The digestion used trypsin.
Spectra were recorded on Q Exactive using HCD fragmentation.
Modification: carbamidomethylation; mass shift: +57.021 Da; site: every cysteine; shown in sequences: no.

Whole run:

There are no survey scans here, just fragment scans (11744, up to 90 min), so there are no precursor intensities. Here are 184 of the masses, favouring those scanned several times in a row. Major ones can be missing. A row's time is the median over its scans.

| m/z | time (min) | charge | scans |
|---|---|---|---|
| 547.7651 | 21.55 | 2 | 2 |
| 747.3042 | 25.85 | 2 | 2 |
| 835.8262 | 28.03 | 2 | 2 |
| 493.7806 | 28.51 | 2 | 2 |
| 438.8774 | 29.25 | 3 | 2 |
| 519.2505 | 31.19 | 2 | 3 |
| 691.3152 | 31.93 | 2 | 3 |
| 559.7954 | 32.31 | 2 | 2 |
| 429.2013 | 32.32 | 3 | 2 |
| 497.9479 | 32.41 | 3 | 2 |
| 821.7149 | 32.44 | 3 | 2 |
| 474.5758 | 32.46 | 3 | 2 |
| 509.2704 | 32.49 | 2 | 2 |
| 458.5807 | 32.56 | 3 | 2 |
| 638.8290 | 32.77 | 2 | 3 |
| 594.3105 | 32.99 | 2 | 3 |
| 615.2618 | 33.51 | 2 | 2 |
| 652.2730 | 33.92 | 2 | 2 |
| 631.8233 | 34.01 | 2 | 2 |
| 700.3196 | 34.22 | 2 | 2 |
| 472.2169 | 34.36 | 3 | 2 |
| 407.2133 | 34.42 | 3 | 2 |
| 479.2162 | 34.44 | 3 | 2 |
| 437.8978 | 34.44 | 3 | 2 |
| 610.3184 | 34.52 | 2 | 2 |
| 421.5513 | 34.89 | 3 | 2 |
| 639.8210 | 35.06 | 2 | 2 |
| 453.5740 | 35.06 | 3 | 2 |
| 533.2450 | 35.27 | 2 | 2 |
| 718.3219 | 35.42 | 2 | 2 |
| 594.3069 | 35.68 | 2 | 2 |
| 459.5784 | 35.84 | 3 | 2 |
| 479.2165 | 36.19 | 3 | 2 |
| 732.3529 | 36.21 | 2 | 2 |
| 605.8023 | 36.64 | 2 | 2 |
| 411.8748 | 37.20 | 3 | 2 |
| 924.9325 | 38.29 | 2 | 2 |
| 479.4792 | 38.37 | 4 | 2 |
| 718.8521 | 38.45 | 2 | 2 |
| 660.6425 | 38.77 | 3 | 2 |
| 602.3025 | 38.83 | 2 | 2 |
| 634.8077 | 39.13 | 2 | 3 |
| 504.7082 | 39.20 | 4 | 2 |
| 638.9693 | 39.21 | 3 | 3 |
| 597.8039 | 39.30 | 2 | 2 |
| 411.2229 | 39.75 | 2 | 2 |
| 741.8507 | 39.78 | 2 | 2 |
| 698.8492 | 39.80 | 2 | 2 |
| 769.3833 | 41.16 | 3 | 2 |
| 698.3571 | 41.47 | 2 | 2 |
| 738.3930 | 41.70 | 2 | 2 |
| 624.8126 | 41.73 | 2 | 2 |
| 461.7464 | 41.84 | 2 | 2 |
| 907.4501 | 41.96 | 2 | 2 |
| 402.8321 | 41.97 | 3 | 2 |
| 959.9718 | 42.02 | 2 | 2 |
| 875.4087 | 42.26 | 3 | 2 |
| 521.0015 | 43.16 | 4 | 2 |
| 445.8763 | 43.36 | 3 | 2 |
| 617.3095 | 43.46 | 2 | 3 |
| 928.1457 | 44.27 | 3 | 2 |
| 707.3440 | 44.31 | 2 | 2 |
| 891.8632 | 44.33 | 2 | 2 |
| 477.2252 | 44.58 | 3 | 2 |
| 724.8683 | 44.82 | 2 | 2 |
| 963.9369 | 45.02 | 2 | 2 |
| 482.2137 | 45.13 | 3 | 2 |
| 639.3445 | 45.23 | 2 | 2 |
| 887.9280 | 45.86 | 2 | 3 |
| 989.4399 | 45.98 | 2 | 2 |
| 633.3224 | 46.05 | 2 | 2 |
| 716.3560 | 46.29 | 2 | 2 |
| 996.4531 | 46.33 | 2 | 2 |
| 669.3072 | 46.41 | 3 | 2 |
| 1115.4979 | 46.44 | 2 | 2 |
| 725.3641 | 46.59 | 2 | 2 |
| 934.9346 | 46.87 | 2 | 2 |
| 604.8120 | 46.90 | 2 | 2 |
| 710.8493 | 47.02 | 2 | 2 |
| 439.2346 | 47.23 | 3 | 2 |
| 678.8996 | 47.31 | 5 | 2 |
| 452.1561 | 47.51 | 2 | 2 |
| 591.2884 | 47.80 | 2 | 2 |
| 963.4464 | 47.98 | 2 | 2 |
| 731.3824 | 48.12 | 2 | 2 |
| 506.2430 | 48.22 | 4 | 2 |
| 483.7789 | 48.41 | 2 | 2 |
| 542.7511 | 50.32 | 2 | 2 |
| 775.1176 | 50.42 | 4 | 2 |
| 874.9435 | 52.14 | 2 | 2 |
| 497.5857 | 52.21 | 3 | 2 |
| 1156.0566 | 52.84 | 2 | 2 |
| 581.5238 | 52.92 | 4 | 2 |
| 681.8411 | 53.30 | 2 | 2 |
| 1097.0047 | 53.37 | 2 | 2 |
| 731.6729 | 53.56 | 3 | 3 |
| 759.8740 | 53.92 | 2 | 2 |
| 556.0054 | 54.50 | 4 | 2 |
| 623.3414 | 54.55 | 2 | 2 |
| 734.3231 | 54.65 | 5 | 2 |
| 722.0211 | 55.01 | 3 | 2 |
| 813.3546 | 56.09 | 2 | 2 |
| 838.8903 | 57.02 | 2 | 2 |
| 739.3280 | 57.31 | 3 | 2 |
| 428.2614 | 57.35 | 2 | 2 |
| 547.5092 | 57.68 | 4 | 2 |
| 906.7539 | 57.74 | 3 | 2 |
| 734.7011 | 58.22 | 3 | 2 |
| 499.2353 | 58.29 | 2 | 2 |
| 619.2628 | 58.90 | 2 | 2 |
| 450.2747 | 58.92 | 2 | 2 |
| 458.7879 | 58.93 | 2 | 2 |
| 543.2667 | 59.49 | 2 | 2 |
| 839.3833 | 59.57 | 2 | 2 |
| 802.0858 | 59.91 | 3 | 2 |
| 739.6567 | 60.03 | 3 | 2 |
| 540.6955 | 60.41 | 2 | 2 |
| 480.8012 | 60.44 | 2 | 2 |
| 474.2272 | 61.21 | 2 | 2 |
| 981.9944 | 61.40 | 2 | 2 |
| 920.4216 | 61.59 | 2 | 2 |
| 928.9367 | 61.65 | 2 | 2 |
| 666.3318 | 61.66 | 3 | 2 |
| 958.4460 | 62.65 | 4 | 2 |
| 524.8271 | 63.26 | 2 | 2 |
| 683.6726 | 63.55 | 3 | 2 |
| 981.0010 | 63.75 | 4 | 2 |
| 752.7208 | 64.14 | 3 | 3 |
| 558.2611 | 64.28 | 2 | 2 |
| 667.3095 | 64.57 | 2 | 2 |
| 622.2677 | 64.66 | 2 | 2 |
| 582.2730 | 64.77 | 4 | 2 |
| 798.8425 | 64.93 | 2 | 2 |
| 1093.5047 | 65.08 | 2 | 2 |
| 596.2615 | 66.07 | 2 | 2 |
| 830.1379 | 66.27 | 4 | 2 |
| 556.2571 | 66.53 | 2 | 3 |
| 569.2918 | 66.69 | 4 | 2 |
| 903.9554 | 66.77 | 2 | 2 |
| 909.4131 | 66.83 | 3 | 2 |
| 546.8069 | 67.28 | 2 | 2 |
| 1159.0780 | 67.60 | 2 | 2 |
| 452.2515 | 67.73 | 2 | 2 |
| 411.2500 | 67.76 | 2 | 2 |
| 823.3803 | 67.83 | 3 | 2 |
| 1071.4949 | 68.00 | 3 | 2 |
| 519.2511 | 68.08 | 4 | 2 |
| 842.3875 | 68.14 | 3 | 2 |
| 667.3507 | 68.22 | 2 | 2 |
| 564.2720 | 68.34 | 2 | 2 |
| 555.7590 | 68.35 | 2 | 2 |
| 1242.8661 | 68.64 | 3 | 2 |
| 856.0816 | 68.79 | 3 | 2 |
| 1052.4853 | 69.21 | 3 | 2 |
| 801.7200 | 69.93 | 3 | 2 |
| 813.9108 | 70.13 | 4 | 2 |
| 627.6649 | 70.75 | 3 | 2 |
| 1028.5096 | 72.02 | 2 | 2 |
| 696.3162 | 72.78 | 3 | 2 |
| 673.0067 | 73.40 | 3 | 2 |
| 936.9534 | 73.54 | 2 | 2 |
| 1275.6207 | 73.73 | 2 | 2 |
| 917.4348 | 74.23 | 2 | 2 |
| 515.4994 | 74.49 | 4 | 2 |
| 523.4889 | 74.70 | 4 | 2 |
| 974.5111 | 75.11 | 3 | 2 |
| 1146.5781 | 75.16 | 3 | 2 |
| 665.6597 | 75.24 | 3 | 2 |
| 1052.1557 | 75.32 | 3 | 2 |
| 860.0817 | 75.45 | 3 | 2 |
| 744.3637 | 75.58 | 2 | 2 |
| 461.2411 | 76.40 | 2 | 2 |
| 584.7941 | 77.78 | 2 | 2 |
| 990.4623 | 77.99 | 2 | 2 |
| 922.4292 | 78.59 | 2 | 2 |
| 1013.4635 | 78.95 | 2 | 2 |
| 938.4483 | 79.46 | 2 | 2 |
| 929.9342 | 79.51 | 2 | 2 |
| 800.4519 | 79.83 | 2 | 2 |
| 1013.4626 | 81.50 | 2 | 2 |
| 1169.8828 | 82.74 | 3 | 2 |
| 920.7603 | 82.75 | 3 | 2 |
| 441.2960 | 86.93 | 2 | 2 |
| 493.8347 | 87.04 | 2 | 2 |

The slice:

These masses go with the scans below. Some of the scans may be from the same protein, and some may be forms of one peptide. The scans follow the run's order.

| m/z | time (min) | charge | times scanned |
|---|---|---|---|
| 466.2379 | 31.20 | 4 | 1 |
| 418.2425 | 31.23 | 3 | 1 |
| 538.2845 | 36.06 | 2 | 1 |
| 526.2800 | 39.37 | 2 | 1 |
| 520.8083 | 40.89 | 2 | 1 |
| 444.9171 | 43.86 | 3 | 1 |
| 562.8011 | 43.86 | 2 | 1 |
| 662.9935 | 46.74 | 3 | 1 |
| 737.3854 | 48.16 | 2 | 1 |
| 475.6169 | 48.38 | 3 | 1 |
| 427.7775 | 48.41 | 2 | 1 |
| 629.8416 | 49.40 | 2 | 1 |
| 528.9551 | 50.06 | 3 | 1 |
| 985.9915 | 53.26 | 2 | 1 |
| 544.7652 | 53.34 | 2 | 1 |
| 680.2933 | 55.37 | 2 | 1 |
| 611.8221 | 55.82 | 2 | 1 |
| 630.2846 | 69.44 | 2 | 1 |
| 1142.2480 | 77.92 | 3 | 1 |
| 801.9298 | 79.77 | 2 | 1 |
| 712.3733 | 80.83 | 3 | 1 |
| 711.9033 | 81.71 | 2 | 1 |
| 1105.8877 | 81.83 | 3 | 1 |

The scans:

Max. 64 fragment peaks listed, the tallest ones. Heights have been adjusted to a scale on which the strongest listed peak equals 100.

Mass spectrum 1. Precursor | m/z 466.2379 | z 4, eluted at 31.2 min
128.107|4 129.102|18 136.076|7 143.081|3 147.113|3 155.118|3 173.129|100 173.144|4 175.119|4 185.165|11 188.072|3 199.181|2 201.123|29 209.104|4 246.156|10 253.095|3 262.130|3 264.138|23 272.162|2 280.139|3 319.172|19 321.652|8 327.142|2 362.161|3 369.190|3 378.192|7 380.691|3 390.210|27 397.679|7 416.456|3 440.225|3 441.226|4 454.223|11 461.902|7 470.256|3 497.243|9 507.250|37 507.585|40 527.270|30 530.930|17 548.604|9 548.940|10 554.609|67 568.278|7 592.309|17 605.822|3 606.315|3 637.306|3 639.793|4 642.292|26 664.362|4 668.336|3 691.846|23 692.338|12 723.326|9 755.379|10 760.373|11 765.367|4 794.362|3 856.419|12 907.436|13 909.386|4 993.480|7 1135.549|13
Peak labels: 175.119 [y1], 319.172 [y3], 390.210 [y4], 527.270 [y5], 264.138 [y5²⁺], 642.292 [y6], 321.652 [y6²⁺], 755.379 [y7], 378.192 [y7²⁺], 470.256 [y9²⁺], 605.822 [y11²⁺], 691.846 [y13²⁺], 760.373 [y14²⁺], 507.250 [y14³⁺], 530.930 [y15³⁺], 554.609 [y16³⁺], 201.123 [b2], 272.162 [b3], 668.336 [b13²⁺], 369.190 [y7-H2O²⁺], 173.129 [a2], 143.081 [int(AA)], 209.104 [int(AH)], 253.095 [int(DH)], 280.139 [int(AAH)], 507.585 [y14³⁺ M+1]
Ranking:
- TVAAHGDRDALIDHASGR, probability 99%

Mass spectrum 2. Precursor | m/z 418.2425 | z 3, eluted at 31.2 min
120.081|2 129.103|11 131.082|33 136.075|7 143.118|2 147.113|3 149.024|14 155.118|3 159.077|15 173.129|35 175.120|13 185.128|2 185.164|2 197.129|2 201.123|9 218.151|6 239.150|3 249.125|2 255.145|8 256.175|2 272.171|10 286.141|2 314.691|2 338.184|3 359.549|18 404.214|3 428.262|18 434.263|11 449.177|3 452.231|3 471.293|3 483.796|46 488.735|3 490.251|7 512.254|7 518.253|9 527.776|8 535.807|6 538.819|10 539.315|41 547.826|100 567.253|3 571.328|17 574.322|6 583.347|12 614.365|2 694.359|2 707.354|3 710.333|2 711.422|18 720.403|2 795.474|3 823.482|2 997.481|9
Peak labels: 175.120 [y1], 272.171 [y2], 428.262 [y4], 614.365 [y6], 711.422 [y7], 434.263 [y8²⁺], 483.796 [y9²⁺], 547.826 [y10²⁺], 583.347 [y11²⁺], 159.077 [b2], 255.145 [y2-NH3], 538.819 [y10-H2O²⁺], 539.315 [y10-NH3²⁺], 131.082 [a2], 197.129 [int(VP)]
Ranking:
- SAQVRPSVGVPR, probability 99%

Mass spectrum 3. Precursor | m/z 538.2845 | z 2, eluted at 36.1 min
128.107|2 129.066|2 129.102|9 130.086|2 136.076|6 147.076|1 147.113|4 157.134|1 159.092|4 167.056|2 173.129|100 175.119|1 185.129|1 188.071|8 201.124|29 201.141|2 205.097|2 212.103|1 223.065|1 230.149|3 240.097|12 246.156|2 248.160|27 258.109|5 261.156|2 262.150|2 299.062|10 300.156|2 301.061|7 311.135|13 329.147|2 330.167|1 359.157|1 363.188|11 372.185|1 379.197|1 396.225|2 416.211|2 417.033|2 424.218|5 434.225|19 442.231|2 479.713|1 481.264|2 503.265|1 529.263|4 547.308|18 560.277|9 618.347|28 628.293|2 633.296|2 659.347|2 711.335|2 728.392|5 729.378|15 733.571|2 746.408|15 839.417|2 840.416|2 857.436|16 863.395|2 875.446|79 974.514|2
Peak labels: 147.113 [y1], 248.160 [y2], 363.188 [y3], 434.225 [y4], 547.308 [y5], 618.347 [y6], 746.408 [y7], 875.446 [y8], 974.514 [y9], 201.124 [b2], 330.167 [b3], 529.263 [b5], 129.102 [y1-H2O], 130.086 [y1-NH3], 230.149 [y2-H2O], 416.211 [y4-H2O], 728.392 [y7-H2O], 729.378 [y7-NH3], 857.436 [y8-H2O], 173.129 [a2], 157.134 [int(AL-CO)], 185.129 [int(AL)], 240.097 [int(EQ-H2O)], 258.109 [int(EQ)], 300.156 [int(LAD)], 311.135 [int(EQA-H2O)], 329.147 [int(EQA)], 442.231 [int(EQAL)]
Ranking:
- TVEQALADTK, probability 99%

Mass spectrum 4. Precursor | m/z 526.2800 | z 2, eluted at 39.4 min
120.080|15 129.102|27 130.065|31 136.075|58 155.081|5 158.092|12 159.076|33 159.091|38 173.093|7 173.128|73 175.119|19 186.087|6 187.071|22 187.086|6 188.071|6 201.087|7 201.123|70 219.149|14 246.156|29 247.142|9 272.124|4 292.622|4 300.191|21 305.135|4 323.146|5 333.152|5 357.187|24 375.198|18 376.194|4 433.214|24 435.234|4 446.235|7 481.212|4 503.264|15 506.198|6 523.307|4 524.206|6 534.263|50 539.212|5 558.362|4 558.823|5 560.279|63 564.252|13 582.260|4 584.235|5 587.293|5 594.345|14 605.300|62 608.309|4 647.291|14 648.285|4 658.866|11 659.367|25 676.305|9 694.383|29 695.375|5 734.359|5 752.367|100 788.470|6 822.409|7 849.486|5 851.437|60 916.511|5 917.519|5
Peak labels: 175.119 [y1], 376.194 [y4], 433.214 [y5], 534.263 [y6], 605.300 [y7], 752.367 [y8], 851.437 [y9], 201.123 [b2], 300.191 [b3], 158.092 [y1-NH3], 587.293 [y7-H2O], 734.359 [y8-H2O], 173.128 [a2], 155.081 [int(AT-H2O)], 159.076 [int(TG)], 173.093 [int(AT)], 219.149 [int(VF-CO)], 247.142 [int(VF)], 120.080 [Imm-F]
Ranking:
- SIVFATGGSGR, probability 99%

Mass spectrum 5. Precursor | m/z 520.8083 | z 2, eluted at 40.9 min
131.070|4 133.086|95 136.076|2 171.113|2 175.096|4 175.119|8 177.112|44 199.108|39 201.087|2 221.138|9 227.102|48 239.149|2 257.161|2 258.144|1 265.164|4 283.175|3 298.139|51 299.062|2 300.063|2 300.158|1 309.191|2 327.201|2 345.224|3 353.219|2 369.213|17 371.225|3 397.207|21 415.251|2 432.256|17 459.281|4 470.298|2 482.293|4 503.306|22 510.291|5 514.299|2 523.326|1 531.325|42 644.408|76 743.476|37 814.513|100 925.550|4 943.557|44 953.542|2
Peak labels: 175.119 [y1], 345.224 [y3], 432.256 [y4], 531.325 [y5], 644.408 [y6], 743.476 [y7], 814.513 [y8], 943.557 [y9], 227.102 [b2], 298.139 [b3], 397.207 [b4], 510.291 [b5], 257.161 [y2-NH3], 514.299 [y5-NH3], 925.550 [y9-H2O], 199.108 [a2], 369.213 [a4], 482.293 [a5], 171.113 [int(AV)], 201.087 [int(EA)], 258.144 [int(VSA)], 300.158 [int(EAV)]
Ranking:
- PEAVIVSAVR, probability 98%

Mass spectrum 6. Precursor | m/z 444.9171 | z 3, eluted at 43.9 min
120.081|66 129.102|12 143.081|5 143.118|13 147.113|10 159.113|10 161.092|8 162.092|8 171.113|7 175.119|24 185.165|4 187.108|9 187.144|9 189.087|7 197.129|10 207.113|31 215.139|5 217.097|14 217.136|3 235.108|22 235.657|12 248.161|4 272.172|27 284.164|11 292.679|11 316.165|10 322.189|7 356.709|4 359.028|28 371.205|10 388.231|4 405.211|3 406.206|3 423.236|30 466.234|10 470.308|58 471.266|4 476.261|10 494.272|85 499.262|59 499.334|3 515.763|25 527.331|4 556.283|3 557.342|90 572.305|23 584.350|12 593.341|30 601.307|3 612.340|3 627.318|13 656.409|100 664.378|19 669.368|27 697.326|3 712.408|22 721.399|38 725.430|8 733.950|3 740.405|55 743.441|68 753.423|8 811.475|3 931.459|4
Peak labels: 175.119 [y1], 322.189 [y2], 423.236 [y3], 494.272 [y4], 593.341 [y5], 664.378 [y6], 721.399 [y7], 371.205 [b3], 499.262 [b4], 669.368 [b6], 740.405 [b7], 406.206 [y3-NH3], 476.261 [y4-H2O], 120.081 [b2-NH3²⁺], 471.266 [a4], 712.408 [a7]
Ranking:
- VRDQIGAVATFR, probability 99%
Apparently also in the isolation window: FSVSPVVR (2+, m/z 445.76): 235.108 [b2], 470.308 [y4], 557.342 [y5], 656.409 [y6], 743.441 [y7]

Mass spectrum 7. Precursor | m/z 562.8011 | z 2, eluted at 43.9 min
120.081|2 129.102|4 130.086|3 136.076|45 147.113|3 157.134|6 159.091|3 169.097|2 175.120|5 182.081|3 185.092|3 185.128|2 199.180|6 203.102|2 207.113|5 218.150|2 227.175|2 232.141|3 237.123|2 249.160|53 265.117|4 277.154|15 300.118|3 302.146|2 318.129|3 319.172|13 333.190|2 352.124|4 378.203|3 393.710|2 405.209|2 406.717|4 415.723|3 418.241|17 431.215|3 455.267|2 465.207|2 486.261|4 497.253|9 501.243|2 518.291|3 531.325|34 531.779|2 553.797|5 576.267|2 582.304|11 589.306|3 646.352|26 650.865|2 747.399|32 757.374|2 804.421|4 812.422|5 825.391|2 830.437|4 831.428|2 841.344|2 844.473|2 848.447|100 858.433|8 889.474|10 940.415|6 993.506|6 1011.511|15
Peak labels: 175.120 [y1], 232.141 [y2], 319.172 [y3], 418.241 [y4], 531.325 [y5], 646.352 [y6], 747.399 [y7], 848.447 [y8], 1011.511 [y9], 277.154 [b2], 378.203 [b3], 302.146 [y3-NH3], 830.437 [y8-H2O], 831.428 [y8-NH3], 415.723 [y8-H2O²⁺], 993.506 [y9-H2O], 497.253 [y9-H2O²⁺], 576.267 [b5-H2O], 249.160 [a2], 553.797 [parent-H2O²⁺], 185.092 [int(TT-H2O)], 203.102 [int(TT)], 237.123 [int(YT-CO)], 265.117 [int(YT)], 300.118 [int(TTD-H2O)], 318.129 [int(TTD)], 431.215 [int(TTDL)], 136.076 [Imm-Y]
Ranking:
- LYTTDLVSGR, probability 99%

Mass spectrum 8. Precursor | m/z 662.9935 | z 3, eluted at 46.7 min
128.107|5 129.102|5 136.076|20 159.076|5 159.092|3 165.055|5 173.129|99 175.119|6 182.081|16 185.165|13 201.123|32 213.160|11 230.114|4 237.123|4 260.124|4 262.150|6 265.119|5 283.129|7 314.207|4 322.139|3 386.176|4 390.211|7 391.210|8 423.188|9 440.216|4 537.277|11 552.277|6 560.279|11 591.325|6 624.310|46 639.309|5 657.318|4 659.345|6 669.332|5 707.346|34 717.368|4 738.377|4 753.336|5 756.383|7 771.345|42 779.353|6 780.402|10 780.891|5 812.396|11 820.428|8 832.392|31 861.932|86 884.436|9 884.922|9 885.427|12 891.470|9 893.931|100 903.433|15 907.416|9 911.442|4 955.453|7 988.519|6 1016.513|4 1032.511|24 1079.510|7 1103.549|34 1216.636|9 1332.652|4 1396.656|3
Peak labels: 175.119 [y1], 262.150 [y2], 390.211 [y3], 537.277 [y4], 624.310 [y5], 771.345 [y6], 386.176 [y6²⁺], 884.436 [y7], 1396.656 [y13], 812.396 [y15²⁺], 893.931 [y16²⁺], 201.123 [b2], 591.325 [b5], 1032.511 [b10], 1103.549 [b11], 552.277 [b11²⁺], 1216.636 [b12], 707.346 [y6-CH4SO], 753.336 [y6-H2O], 820.428 [y7-CH4SO], 891.470 [y8-CH4SO], 1332.652 [y13-CH4SO], 780.402 [y15-CH4SO²⁺], 861.932 [y16-CH4SO²⁺], 884.922 [y16-H2O²⁺], 173.129 [a2], 657.318 [parent-NH3³⁺], 159.076 [int(GT)], 230.114 [int(GTA)], 391.210 [int(YAR)], 136.076 [Imm-Y], 885.427 [y16-H2O²⁺ M+1]
Ranking:
- TVYARPGTADAIM[+15.9949]SFQSR, probability 99%

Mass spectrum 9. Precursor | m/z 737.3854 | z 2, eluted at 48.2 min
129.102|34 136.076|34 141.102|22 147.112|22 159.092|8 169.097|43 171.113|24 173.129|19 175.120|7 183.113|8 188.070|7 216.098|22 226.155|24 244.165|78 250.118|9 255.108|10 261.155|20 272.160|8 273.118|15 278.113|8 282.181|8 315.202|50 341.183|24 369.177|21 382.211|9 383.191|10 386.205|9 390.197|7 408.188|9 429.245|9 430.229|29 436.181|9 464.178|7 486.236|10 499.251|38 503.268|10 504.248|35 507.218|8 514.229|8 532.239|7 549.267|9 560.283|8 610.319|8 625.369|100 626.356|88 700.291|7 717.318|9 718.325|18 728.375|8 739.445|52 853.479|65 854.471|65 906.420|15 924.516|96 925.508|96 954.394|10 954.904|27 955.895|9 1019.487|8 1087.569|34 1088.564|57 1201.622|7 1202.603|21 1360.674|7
Peak labels: 147.112 [y1], 244.165 [y2], 315.202 [y3], 430.229 [y4], 626.356 [y6], 739.445 [y7], 854.471 [y8], 925.508 [y9], 1088.564 [y10], 1202.603 [y11], 1360.674 [y13], 171.113 [b2], 272.160 [b3], 386.205 [b4], 549.267 [b5], 129.102 [y1-H2O], 226.155 [y2-H2O], 369.177 [b4-NH3], 532.239 [b5-NH3], 717.318 [b7-H2O], 728.375 [parent-H2O²⁺], 141.102 [int(AP-CO)], 169.097 [int(AP)], 216.098 [int(TN)], 250.118 [int(NY-CO)], 255.108 [int(GTN-H2O)], 273.118 [int(GTN)], 278.113 [int(NY)], 383.191 [int(PVN[+0.9840]A)], 436.181 [int(GTNY)], 464.178 [int(NYAD)], 136.076 [Imm-Y]
Ranking:
- IGTNYADLPVN[+0.9840]APK, probability 98%

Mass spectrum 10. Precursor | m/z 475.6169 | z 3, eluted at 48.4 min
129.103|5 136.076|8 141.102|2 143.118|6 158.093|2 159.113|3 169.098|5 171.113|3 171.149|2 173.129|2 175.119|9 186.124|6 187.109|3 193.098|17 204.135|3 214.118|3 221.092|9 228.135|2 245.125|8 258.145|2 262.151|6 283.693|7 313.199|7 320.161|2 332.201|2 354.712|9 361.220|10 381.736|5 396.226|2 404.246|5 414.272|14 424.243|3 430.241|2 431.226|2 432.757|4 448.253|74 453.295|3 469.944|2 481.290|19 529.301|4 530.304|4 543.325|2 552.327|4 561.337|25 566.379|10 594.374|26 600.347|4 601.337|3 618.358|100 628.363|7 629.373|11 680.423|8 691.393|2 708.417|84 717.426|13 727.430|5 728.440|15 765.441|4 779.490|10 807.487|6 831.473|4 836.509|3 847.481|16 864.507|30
Peak labels: 175.119 [y1], 262.151 [y2], 361.220 [y3], 448.253 [y4], 561.337 [y5], 618.358 [y6], 717.426 [y7], 831.473 [y8], 313.199 [b3], 481.290 [b5], 594.374 [b6], 708.417 [b7], 354.712 [b7²⁺], 807.487 [b8], 404.246 [b8²⁺], 864.507 [b9], 432.757 [b9²⁺], 158.093 [y1-NH3], 245.125 [y2-NH3], 430.241 [y4-H2O], 431.226 [y4-NH3], 543.325 [y5-H2O], 600.347 [y6-H2O], 601.337 [y6-NH3], 691.393 [b7-NH3], 847.481 [b9-NH3], 424.243 [b9-NH3²⁺], 129.103 [a2], 453.295 [a5], 566.379 [a6], 680.423 [a7], 779.490 [a8], 836.509 [a9], 469.944 [parent-NH3³⁺], 141.102 [int(PA-CO)], 143.118 [int(GI-CO)], 159.113 [int(SV-CO)], 169.098 [int(PA)], 171.113 [int(GI)], 186.124 [int(NV-CO)], 187.109 [int(SV)], 214.118 [int(NV)], 228.135 [int(IN)], 258.145 [int(GIS)], 396.226 [int(PAIN)]
Ranking:
- GVRPAINVGISVSR, probability 99%

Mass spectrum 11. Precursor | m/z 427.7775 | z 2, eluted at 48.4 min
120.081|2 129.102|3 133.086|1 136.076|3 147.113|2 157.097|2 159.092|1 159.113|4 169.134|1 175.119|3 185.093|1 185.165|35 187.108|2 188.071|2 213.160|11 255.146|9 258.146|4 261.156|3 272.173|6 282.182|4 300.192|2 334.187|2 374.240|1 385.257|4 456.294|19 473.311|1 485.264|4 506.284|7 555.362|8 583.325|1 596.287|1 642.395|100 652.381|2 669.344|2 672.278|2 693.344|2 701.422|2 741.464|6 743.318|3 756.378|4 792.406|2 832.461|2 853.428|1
Peak labels: 175.119 [y1], 272.173 [y2], 385.257 [y3], 456.294 [y4], 555.362 [y5], 642.395 [y6], 741.464 [y7], 213.160 [b2], 300.192 [b3], 255.146 [y2-NH3], 282.182 [b3-H2O], 185.165 [a2], 159.113 [int(VS-CO)], 187.108 [int(VS)], 258.146 [int(SVA)]
Ranking:
- LVSVALPR, probability 99%

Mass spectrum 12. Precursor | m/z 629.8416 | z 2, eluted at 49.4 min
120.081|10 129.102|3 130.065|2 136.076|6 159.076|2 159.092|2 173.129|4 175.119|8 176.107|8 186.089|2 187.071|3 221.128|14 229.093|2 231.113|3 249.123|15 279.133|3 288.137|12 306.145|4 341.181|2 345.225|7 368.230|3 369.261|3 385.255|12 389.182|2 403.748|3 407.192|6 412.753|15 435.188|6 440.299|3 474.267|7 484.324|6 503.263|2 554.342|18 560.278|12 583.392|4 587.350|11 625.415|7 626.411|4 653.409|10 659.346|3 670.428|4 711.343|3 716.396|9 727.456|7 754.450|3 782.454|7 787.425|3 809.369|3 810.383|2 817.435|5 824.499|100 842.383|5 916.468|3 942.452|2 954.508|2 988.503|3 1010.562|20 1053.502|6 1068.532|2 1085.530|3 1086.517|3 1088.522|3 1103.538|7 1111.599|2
Peak labels: 175.119 [y1], 385.255 [y3], 484.324 [y4], 583.392 [y5], 670.428 [y6], 824.499 [y8], 412.753 [y8²⁺], 1010.562 [y10], 249.123 [b2], 306.145 [b3], 435.188 [b4], 368.230 [y3-NH3], 403.748 [y8-H2O²⁺], 231.113 [b2-H2O], 288.137 [b3-H2O], 221.128 [a2], 407.192 [a4], 159.076 [int(TG)], 187.071 [int(GE)], 341.181 [int(PGSV)], 120.081 [Imm-F]
Ranking:
- FTGEPGSVVPLR, probability 99%
Apparently also in the isolation window: RLVANVENGNTELEGLR (3+, m/z 628.67): 345.225 [y3], 369.261 [b3], 440.299 [b4], 474.267 [y4], 554.342 [b5], 587.350 [y5], 653.409 [b6], 716.396 [y6], 782.454 [b7], 988.503 [y9]

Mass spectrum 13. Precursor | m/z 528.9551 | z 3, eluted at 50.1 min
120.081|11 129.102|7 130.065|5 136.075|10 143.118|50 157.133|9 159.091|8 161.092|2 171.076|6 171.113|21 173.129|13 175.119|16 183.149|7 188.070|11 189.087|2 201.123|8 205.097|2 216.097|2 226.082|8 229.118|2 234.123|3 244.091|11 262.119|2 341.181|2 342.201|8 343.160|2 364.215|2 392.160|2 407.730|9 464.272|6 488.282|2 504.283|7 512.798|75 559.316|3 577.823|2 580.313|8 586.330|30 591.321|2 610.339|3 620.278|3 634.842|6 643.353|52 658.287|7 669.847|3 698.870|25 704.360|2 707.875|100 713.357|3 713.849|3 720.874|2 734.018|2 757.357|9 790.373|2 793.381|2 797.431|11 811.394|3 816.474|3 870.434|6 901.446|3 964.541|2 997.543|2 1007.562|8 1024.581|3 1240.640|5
Peak labels: 175.119 [y1], 364.215 [y6²⁺], 407.730 [y7²⁺], 464.272 [y8²⁺], 1024.581 [y9], 512.798 [y9²⁺], 586.330 [y10²⁺], 643.353 [y11²⁺], 707.875 [y12²⁺], 171.113 [b2], 797.431 [y7-NH3], 1007.562 [y9-NH3], 504.283 [y9-NH3²⁺], 577.823 [y10-NH3²⁺], 634.842 [y11-NH3²⁺], 698.870 [y12-H2O²⁺], 143.118 [a2], 173.129 [int(IS-CO)], 201.123 [int(IS)], 216.097 [int(EN-CO)], 226.082 [int(EN-H2O)], 229.118 [int(VE)], 234.123 [int(NF-CO)], 244.091 [int(EN)], 262.119 [int(NF)], 343.160 [int(VEN)], 120.081 [Imm-F]
Ranking:
- AVENFPISGRPLER, probability 99%

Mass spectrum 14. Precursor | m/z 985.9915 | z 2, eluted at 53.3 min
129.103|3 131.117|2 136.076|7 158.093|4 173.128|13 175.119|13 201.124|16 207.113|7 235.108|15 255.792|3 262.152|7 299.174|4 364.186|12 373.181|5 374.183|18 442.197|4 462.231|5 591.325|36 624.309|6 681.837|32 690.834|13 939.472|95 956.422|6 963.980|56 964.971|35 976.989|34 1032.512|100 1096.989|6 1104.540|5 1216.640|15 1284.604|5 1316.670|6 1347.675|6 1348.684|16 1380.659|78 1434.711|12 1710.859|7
Relative to scan 8, this peptide measures about 15.99 Da lighter. Recurring here: that scan's b2, b5, b10, b12, y1, y2 and y5. Moved by the same mass: that scan's y13 to 1380.659.
Peak labels: 175.119 [y1], 262.152 [y2], 624.309 [y5], 939.472 [y8], 1380.659 [y13], 690.834 [y13²⁺], 201.124 [b2], 364.186 [b3], 591.325 [b5], 1032.512 [b10], 1216.640 [b12], 1347.675 [b13], 1434.711 [b14], 158.093 [y1-NH3], 373.181 [y3-NH3], 173.128 [a2], 976.989 [parent-H2O²⁺], 207.113 [int(YA-CO)], 235.108 [int(YA)], 442.197 [int(PGTAD)], 136.076 [Imm-Y]
Ranking:
- TVYARPGTADAIMSFQSR, probability 99%

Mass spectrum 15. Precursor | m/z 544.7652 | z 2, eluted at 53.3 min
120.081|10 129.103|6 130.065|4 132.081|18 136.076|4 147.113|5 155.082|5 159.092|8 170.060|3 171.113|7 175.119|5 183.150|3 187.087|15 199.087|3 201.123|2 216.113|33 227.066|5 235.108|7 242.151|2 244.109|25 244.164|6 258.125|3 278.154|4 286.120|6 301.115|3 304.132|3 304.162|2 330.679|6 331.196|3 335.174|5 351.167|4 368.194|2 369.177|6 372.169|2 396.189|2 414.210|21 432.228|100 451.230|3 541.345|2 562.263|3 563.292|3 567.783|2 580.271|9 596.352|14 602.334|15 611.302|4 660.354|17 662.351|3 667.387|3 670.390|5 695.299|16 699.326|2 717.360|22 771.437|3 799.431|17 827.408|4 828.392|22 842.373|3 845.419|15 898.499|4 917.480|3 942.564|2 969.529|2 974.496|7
Peak labels: 147.113 [y1], 278.154 [y2], 335.174 [y3], 432.228 [y4], 602.334 [y6], 717.360 [y7], 845.419 [y8], 244.109 [b2], 372.169 [b3], 129.103 [y1-H2O], 827.408 [y8-H2O], 828.392 [y8-NH3], 414.210 [y8-H2O²⁺], 216.113 [a2], 155.082 [int(PG)], 171.113 [int(GI)], 286.120 [int(PGM)], 301.115 [int(QDG)], 159.092 [Imm-W]
Ranking:
- GWQDGIPGMK, probability 99%

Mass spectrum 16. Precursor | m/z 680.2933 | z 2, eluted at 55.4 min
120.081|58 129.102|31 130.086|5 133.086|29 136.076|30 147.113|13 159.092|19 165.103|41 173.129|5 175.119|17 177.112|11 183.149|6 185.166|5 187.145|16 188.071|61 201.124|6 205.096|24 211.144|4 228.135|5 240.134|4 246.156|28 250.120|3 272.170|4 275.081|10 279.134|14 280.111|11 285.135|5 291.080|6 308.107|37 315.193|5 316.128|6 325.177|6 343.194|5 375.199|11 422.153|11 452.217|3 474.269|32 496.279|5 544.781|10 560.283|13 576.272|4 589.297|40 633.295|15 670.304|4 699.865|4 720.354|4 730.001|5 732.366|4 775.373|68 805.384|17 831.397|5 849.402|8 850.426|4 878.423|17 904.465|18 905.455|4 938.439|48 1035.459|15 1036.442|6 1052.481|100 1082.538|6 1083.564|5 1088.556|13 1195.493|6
Peak labels: 175.119 [y1], 246.156 [y2], 375.199 [y3], 474.269 [y4], 589.297 [y5], 775.373 [y6], 938.439 [y7], 1052.481 [y8], 308.107 [b2], 422.153 [b3], 1035.459 [y8-NH3], 1195.493 [y9-NH3], 280.111 [a2], 275.081 [int(CN)], 120.081 [Imm-F], 136.076 [Imm-Y], 159.092 [Imm-W]
Ranking:
- FCNYWDVEAR, probability 99%

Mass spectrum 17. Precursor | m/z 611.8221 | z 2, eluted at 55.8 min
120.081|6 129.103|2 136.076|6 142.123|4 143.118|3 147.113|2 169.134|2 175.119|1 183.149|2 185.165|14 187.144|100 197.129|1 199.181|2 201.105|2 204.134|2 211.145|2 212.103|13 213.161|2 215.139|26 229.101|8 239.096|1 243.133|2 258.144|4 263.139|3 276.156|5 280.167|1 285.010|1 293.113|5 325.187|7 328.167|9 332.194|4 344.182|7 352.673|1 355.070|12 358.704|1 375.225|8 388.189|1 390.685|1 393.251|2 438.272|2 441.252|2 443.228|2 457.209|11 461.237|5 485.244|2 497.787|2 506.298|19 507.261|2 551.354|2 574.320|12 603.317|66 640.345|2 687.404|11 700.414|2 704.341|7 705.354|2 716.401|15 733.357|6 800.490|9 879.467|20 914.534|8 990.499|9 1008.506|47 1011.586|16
Peak labels: 147.113 [y1], 276.156 [y2], 375.225 [y3], 603.317 [y5], 716.401 [y6], 358.704 [y6²⁺], 879.467 [y7], 1008.506 [y8], 215.139 [b2], 344.182 [b3], 129.103 [y1-H2O], 258.144 [y2-H2O], 990.499 [y8-H2O], 197.129 [b2-H2O], 187.144 [a2], 183.149 [int(LP-CO)], 201.105 [int(PM-CO)], 211.145 [int(LP)], 229.101 [int(PM)], 243.133 [int(IE)], 293.113 [int(EY)], 328.167 [int(PMV)], 441.252 [int(LPMV)], 457.209 [int(PMVE)], 136.076 [Imm-Y]
Ranking:
- TIEYLPMVEK, probability 99%

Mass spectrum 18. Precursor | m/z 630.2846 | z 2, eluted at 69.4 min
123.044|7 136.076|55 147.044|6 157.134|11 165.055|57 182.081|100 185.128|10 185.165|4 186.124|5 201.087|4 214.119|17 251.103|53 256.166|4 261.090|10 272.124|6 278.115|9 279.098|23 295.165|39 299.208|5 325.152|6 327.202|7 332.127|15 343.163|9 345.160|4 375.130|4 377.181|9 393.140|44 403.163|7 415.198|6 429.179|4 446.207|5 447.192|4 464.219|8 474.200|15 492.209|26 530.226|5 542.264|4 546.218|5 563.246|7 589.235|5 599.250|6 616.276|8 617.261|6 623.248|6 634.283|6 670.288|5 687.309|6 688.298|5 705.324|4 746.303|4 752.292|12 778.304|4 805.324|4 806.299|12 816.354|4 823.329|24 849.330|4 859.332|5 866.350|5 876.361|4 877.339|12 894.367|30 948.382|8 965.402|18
Peak labels: 182.081 [y1], 295.165 [y2], 279.098 [b2], 393.140 [b3], 492.209 [b4], 623.248 [b5], 752.292 [b6], 823.329 [b7], 894.367 [b8], 965.402 [b9], 261.090 [b2-H2O], 375.130 [b3-H2O], 474.200 [b4-H2O], 805.324 [b7-H2O], 806.299 [b7-NH3], 876.361 [b8-H2O], 877.339 [b8-NH3], 948.382 [b9-NH3], 251.103 [a2], 157.134 [int(AL-CO)], 185.128 [int(AL)], 186.124 [int(NV-CO)], 201.087 [int(EA)], 214.119 [int(NV)], 256.166 [int(AAL)], 272.124 [int(EAA)], 278.115 [int(YN)], 327.202 [int(AAAL)], 332.127 [int(MEA)], 343.163 [int(EAAA)], 345.160 [int(NVM)], 377.181 [int(YNV)], 403.163 [int(MEAA)], 136.076 [Imm-Y]
Ranking:
- DYNVMEAAALY, probability 99%

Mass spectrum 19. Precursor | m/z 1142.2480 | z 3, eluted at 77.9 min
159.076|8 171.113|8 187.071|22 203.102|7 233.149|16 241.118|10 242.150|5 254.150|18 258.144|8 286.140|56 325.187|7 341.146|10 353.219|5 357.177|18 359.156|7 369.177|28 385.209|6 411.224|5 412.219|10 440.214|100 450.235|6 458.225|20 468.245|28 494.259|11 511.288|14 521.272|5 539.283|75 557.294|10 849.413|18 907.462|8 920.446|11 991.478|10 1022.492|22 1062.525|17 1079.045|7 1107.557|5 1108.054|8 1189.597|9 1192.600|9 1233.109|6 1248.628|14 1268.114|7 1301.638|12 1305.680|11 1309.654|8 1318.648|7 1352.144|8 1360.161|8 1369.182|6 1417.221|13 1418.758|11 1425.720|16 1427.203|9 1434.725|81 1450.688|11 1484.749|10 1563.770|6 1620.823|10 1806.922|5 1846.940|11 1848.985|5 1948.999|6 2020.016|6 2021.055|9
Peak labels: 233.149 [y2], 849.413 [y8], 920.446 [y9], 991.478 [y10], 1062.525 [y11], 1248.628 [y13], 1450.688 [y15], 1563.770 [y16], 1846.940 [y19], 1434.725 [y30²⁺], 187.071 [b2], 286.140 [b3], 458.225 [b5], 557.294 [b6], 1425.720 [y30-H2O²⁺], 369.177 [b4-H2O], 440.214 [b5-H2O], 539.283 [b6-H2O], 159.076 [a2], 258.144 [a3], 171.113 [int(AV)], 203.102 [int(TT)], 242.150 [int(VAA)], 254.150 [int(VPG)], 325.187 [int(AVPG)], 412.219 [int(PGLGS)]
Ranking:
- DAVTAVPGLGSGLSTHDGLLLSDSVAAAHGYSATTL, probability 80%
- DAVATVPGLGSGLSTHDGLLLSDSVAAAHGYSATTL, probability 10%

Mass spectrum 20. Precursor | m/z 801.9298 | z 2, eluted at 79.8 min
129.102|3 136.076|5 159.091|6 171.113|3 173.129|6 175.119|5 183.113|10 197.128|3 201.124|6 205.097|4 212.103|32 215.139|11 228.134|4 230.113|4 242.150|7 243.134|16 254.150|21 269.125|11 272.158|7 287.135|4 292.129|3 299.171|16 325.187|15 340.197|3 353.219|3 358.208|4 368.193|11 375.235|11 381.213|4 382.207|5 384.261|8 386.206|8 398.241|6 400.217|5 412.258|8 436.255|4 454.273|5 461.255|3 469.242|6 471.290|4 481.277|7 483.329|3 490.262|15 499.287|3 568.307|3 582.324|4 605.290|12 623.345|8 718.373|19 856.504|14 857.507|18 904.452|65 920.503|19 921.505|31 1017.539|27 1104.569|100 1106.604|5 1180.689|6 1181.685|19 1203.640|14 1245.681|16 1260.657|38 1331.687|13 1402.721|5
Peak labels: 175.119 [y1], 375.235 [y3], 490.262 [y4], 605.290 [y5], 718.373 [y6], 904.452 [y7], 1017.539 [y8], 1104.569 [y9], 1203.640 [y10], 1260.657 [y11], 1331.687 [y12], 1402.721 [y13], 201.124 [b2], 272.158 [b3], 400.217 [b5], 499.287 [b6], 358.208 [y3-NH3], 183.113 [b2-H2O], 254.150 [b3-H2O], 325.187 [b4-H2O], 382.207 [b5-H2O], 481.277 [b6-H2O], 568.307 [b7-H2O], 173.129 [a2], 471.290 [a6], 212.103 [int(SAA-H2O)], 228.134 [int(AGV)], 230.113 [int(SAA)], 287.135 [int(SAAG)], 299.171 [int(AAGV)], 159.091 [Imm-W]
Ranking:
- LSAAGVSIWLDDLSR, probability 99%

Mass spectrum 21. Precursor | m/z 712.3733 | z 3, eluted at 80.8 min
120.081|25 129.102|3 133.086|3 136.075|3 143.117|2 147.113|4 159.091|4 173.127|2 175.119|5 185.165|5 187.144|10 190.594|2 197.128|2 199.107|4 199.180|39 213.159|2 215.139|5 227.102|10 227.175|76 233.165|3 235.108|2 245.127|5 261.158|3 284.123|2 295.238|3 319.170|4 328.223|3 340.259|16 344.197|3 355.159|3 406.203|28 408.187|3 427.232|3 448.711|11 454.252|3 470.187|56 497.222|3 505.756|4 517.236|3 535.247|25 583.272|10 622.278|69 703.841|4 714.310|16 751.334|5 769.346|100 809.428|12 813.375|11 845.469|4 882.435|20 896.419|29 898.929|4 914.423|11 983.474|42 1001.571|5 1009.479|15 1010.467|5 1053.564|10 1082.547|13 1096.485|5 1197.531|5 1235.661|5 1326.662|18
Peak labels: 175.119 [y1], 319.170 [y3], 406.203 [y4], 535.247 [y5], 622.278 [y6], 769.346 [y7], 882.435 [y8], 983.474 [y9], 1082.547 [y10], 1326.662 [y12], 227.175 [b2], 340.259 [b3], 809.428 [b8], 1053.564 [b10], 517.236 [y5-H2O], 751.334 [y7-H2O], 1235.661 [b12-H2O], 199.180 [a2], 187.144 [int(TL-CO)], 197.128 [int(TL-H2O)], 199.107 [int(PE-CO)], 215.139 [int(TL)], 227.102 [int(PE)], 233.165 [int(LF-CO)], 235.108 [int(FS)], 245.127 [int(PF)], 261.158 [int(LF)], 284.123 [int(PEG)], 344.197 [int(PFV)], 355.159 [int(PEGA)], 470.187 [int(PEGAD)], 120.081 [Imm-F]
Ranking:
- ILIPEGADPFVTLFSESSGR, probability 99%

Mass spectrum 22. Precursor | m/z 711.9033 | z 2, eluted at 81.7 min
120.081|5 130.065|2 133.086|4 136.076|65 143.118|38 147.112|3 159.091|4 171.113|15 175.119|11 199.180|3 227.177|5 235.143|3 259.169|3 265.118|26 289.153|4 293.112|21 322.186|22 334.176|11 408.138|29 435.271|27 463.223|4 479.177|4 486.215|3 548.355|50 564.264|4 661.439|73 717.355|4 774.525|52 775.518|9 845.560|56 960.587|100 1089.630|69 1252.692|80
Peak labels: 175.119 [y1], 322.186 [y2], 435.271 [y3], 548.355 [y4], 661.439 [y5], 774.525 [y6], 845.560 [y7], 960.587 [y8], 1089.630 [y9], 1252.692 [y10], 171.113 [b2], 334.176 [b3], 463.223 [b4], 143.118 [a2], 199.180 [int(LI-CO)], 227.177 [int(LI)], 265.118 [int(YE-CO)], 293.112 [int(YE)], 408.138 [int(YED)], 479.177 [int(YEDA)], 120.081 [Imm-F], 136.076 [Imm-Y]
Ranking:
- AVYEDALILLFR, probability 99%

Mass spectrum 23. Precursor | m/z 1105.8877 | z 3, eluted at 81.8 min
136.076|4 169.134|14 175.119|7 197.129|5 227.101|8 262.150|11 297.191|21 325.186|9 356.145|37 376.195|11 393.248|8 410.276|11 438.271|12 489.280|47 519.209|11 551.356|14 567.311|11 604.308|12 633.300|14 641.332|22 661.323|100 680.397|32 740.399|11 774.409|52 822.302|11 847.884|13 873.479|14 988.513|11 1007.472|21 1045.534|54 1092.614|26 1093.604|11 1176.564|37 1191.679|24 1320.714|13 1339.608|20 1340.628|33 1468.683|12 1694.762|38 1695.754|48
Peak labels: 175.119 [y1], 262.150 [y2], 376.195 [y3], 489.280 [y4], 604.308 [y5], 661.323 [y6], 774.409 [y7], 873.479 [y8], 988.513 [y9], 1045.534 [y10], 1176.564 [y11], 1339.608 [y12], 1468.683 [y13], 1694.762 [y15], 847.884 [y15²⁺], 325.186 [b4], 438.271 [b5], 551.356 [b6], 680.397 [b7], 1092.614 [b11], 1191.679 [b12], 1320.714 [b13], 297.191 [a4], 410.276 [a5], 169.134 [int(PV-CO)], 197.129 [int(PV)], 227.101 [int(EP)], 356.145 [int(PEE)], 519.209 [int(PEEY)], 641.332 [int(PLMAVE)], 136.076 [Imm-Y], 1695.754 [y15 M+1]
Ranking:
- AGPVILEPLMAVEVTTPEEYMGDVIGDLNSR, probability 99%

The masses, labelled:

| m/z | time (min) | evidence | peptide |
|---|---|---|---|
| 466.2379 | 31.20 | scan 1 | TVAAHGDRDALIDHASGR |
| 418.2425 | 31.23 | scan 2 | SAQVRPSVGVPR |
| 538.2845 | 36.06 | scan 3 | TVEQALADTK |
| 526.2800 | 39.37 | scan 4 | SIVFATGGSGR |
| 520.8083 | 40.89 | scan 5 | PEAVIVSAVR |
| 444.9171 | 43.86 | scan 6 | VRDQIGAVATFR |
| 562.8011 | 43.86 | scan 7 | LYTTDLVSGR |
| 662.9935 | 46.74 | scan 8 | TVYARPGTADAIM[+15.9949]SFQSR |
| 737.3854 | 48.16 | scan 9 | IGTNYADLPVN[+0.9840]APK |
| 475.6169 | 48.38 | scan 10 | GVRPAINVGISVSR |
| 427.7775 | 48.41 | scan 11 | LVSVALPR |
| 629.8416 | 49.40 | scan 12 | FTGEPGSVVPLR |
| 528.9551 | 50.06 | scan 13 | AVENFPISGRPLER |
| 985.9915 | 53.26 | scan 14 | TVYARPGTADAIMSFQSR |
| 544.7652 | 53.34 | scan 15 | GWQDGIPGMK |
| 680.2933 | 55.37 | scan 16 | FCNYWDVEAR |
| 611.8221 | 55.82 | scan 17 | TIEYLPMVEK |
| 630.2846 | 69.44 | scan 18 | DYNVMEAAALY |
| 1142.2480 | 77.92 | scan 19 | DAVTAVPGLGSGLSTHDGLLLSDSVAAAHGYSATTL (uncertain) |
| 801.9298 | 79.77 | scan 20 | LSAAGVSIWLDDLSR |
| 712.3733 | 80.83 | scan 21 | ILIPEGADPFVTLFSESSGR |
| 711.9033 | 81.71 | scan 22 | AVYEDALILLFR |
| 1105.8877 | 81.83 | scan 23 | AGPVILEPLMAVEVTTPEEYMGDVIGDLNSR |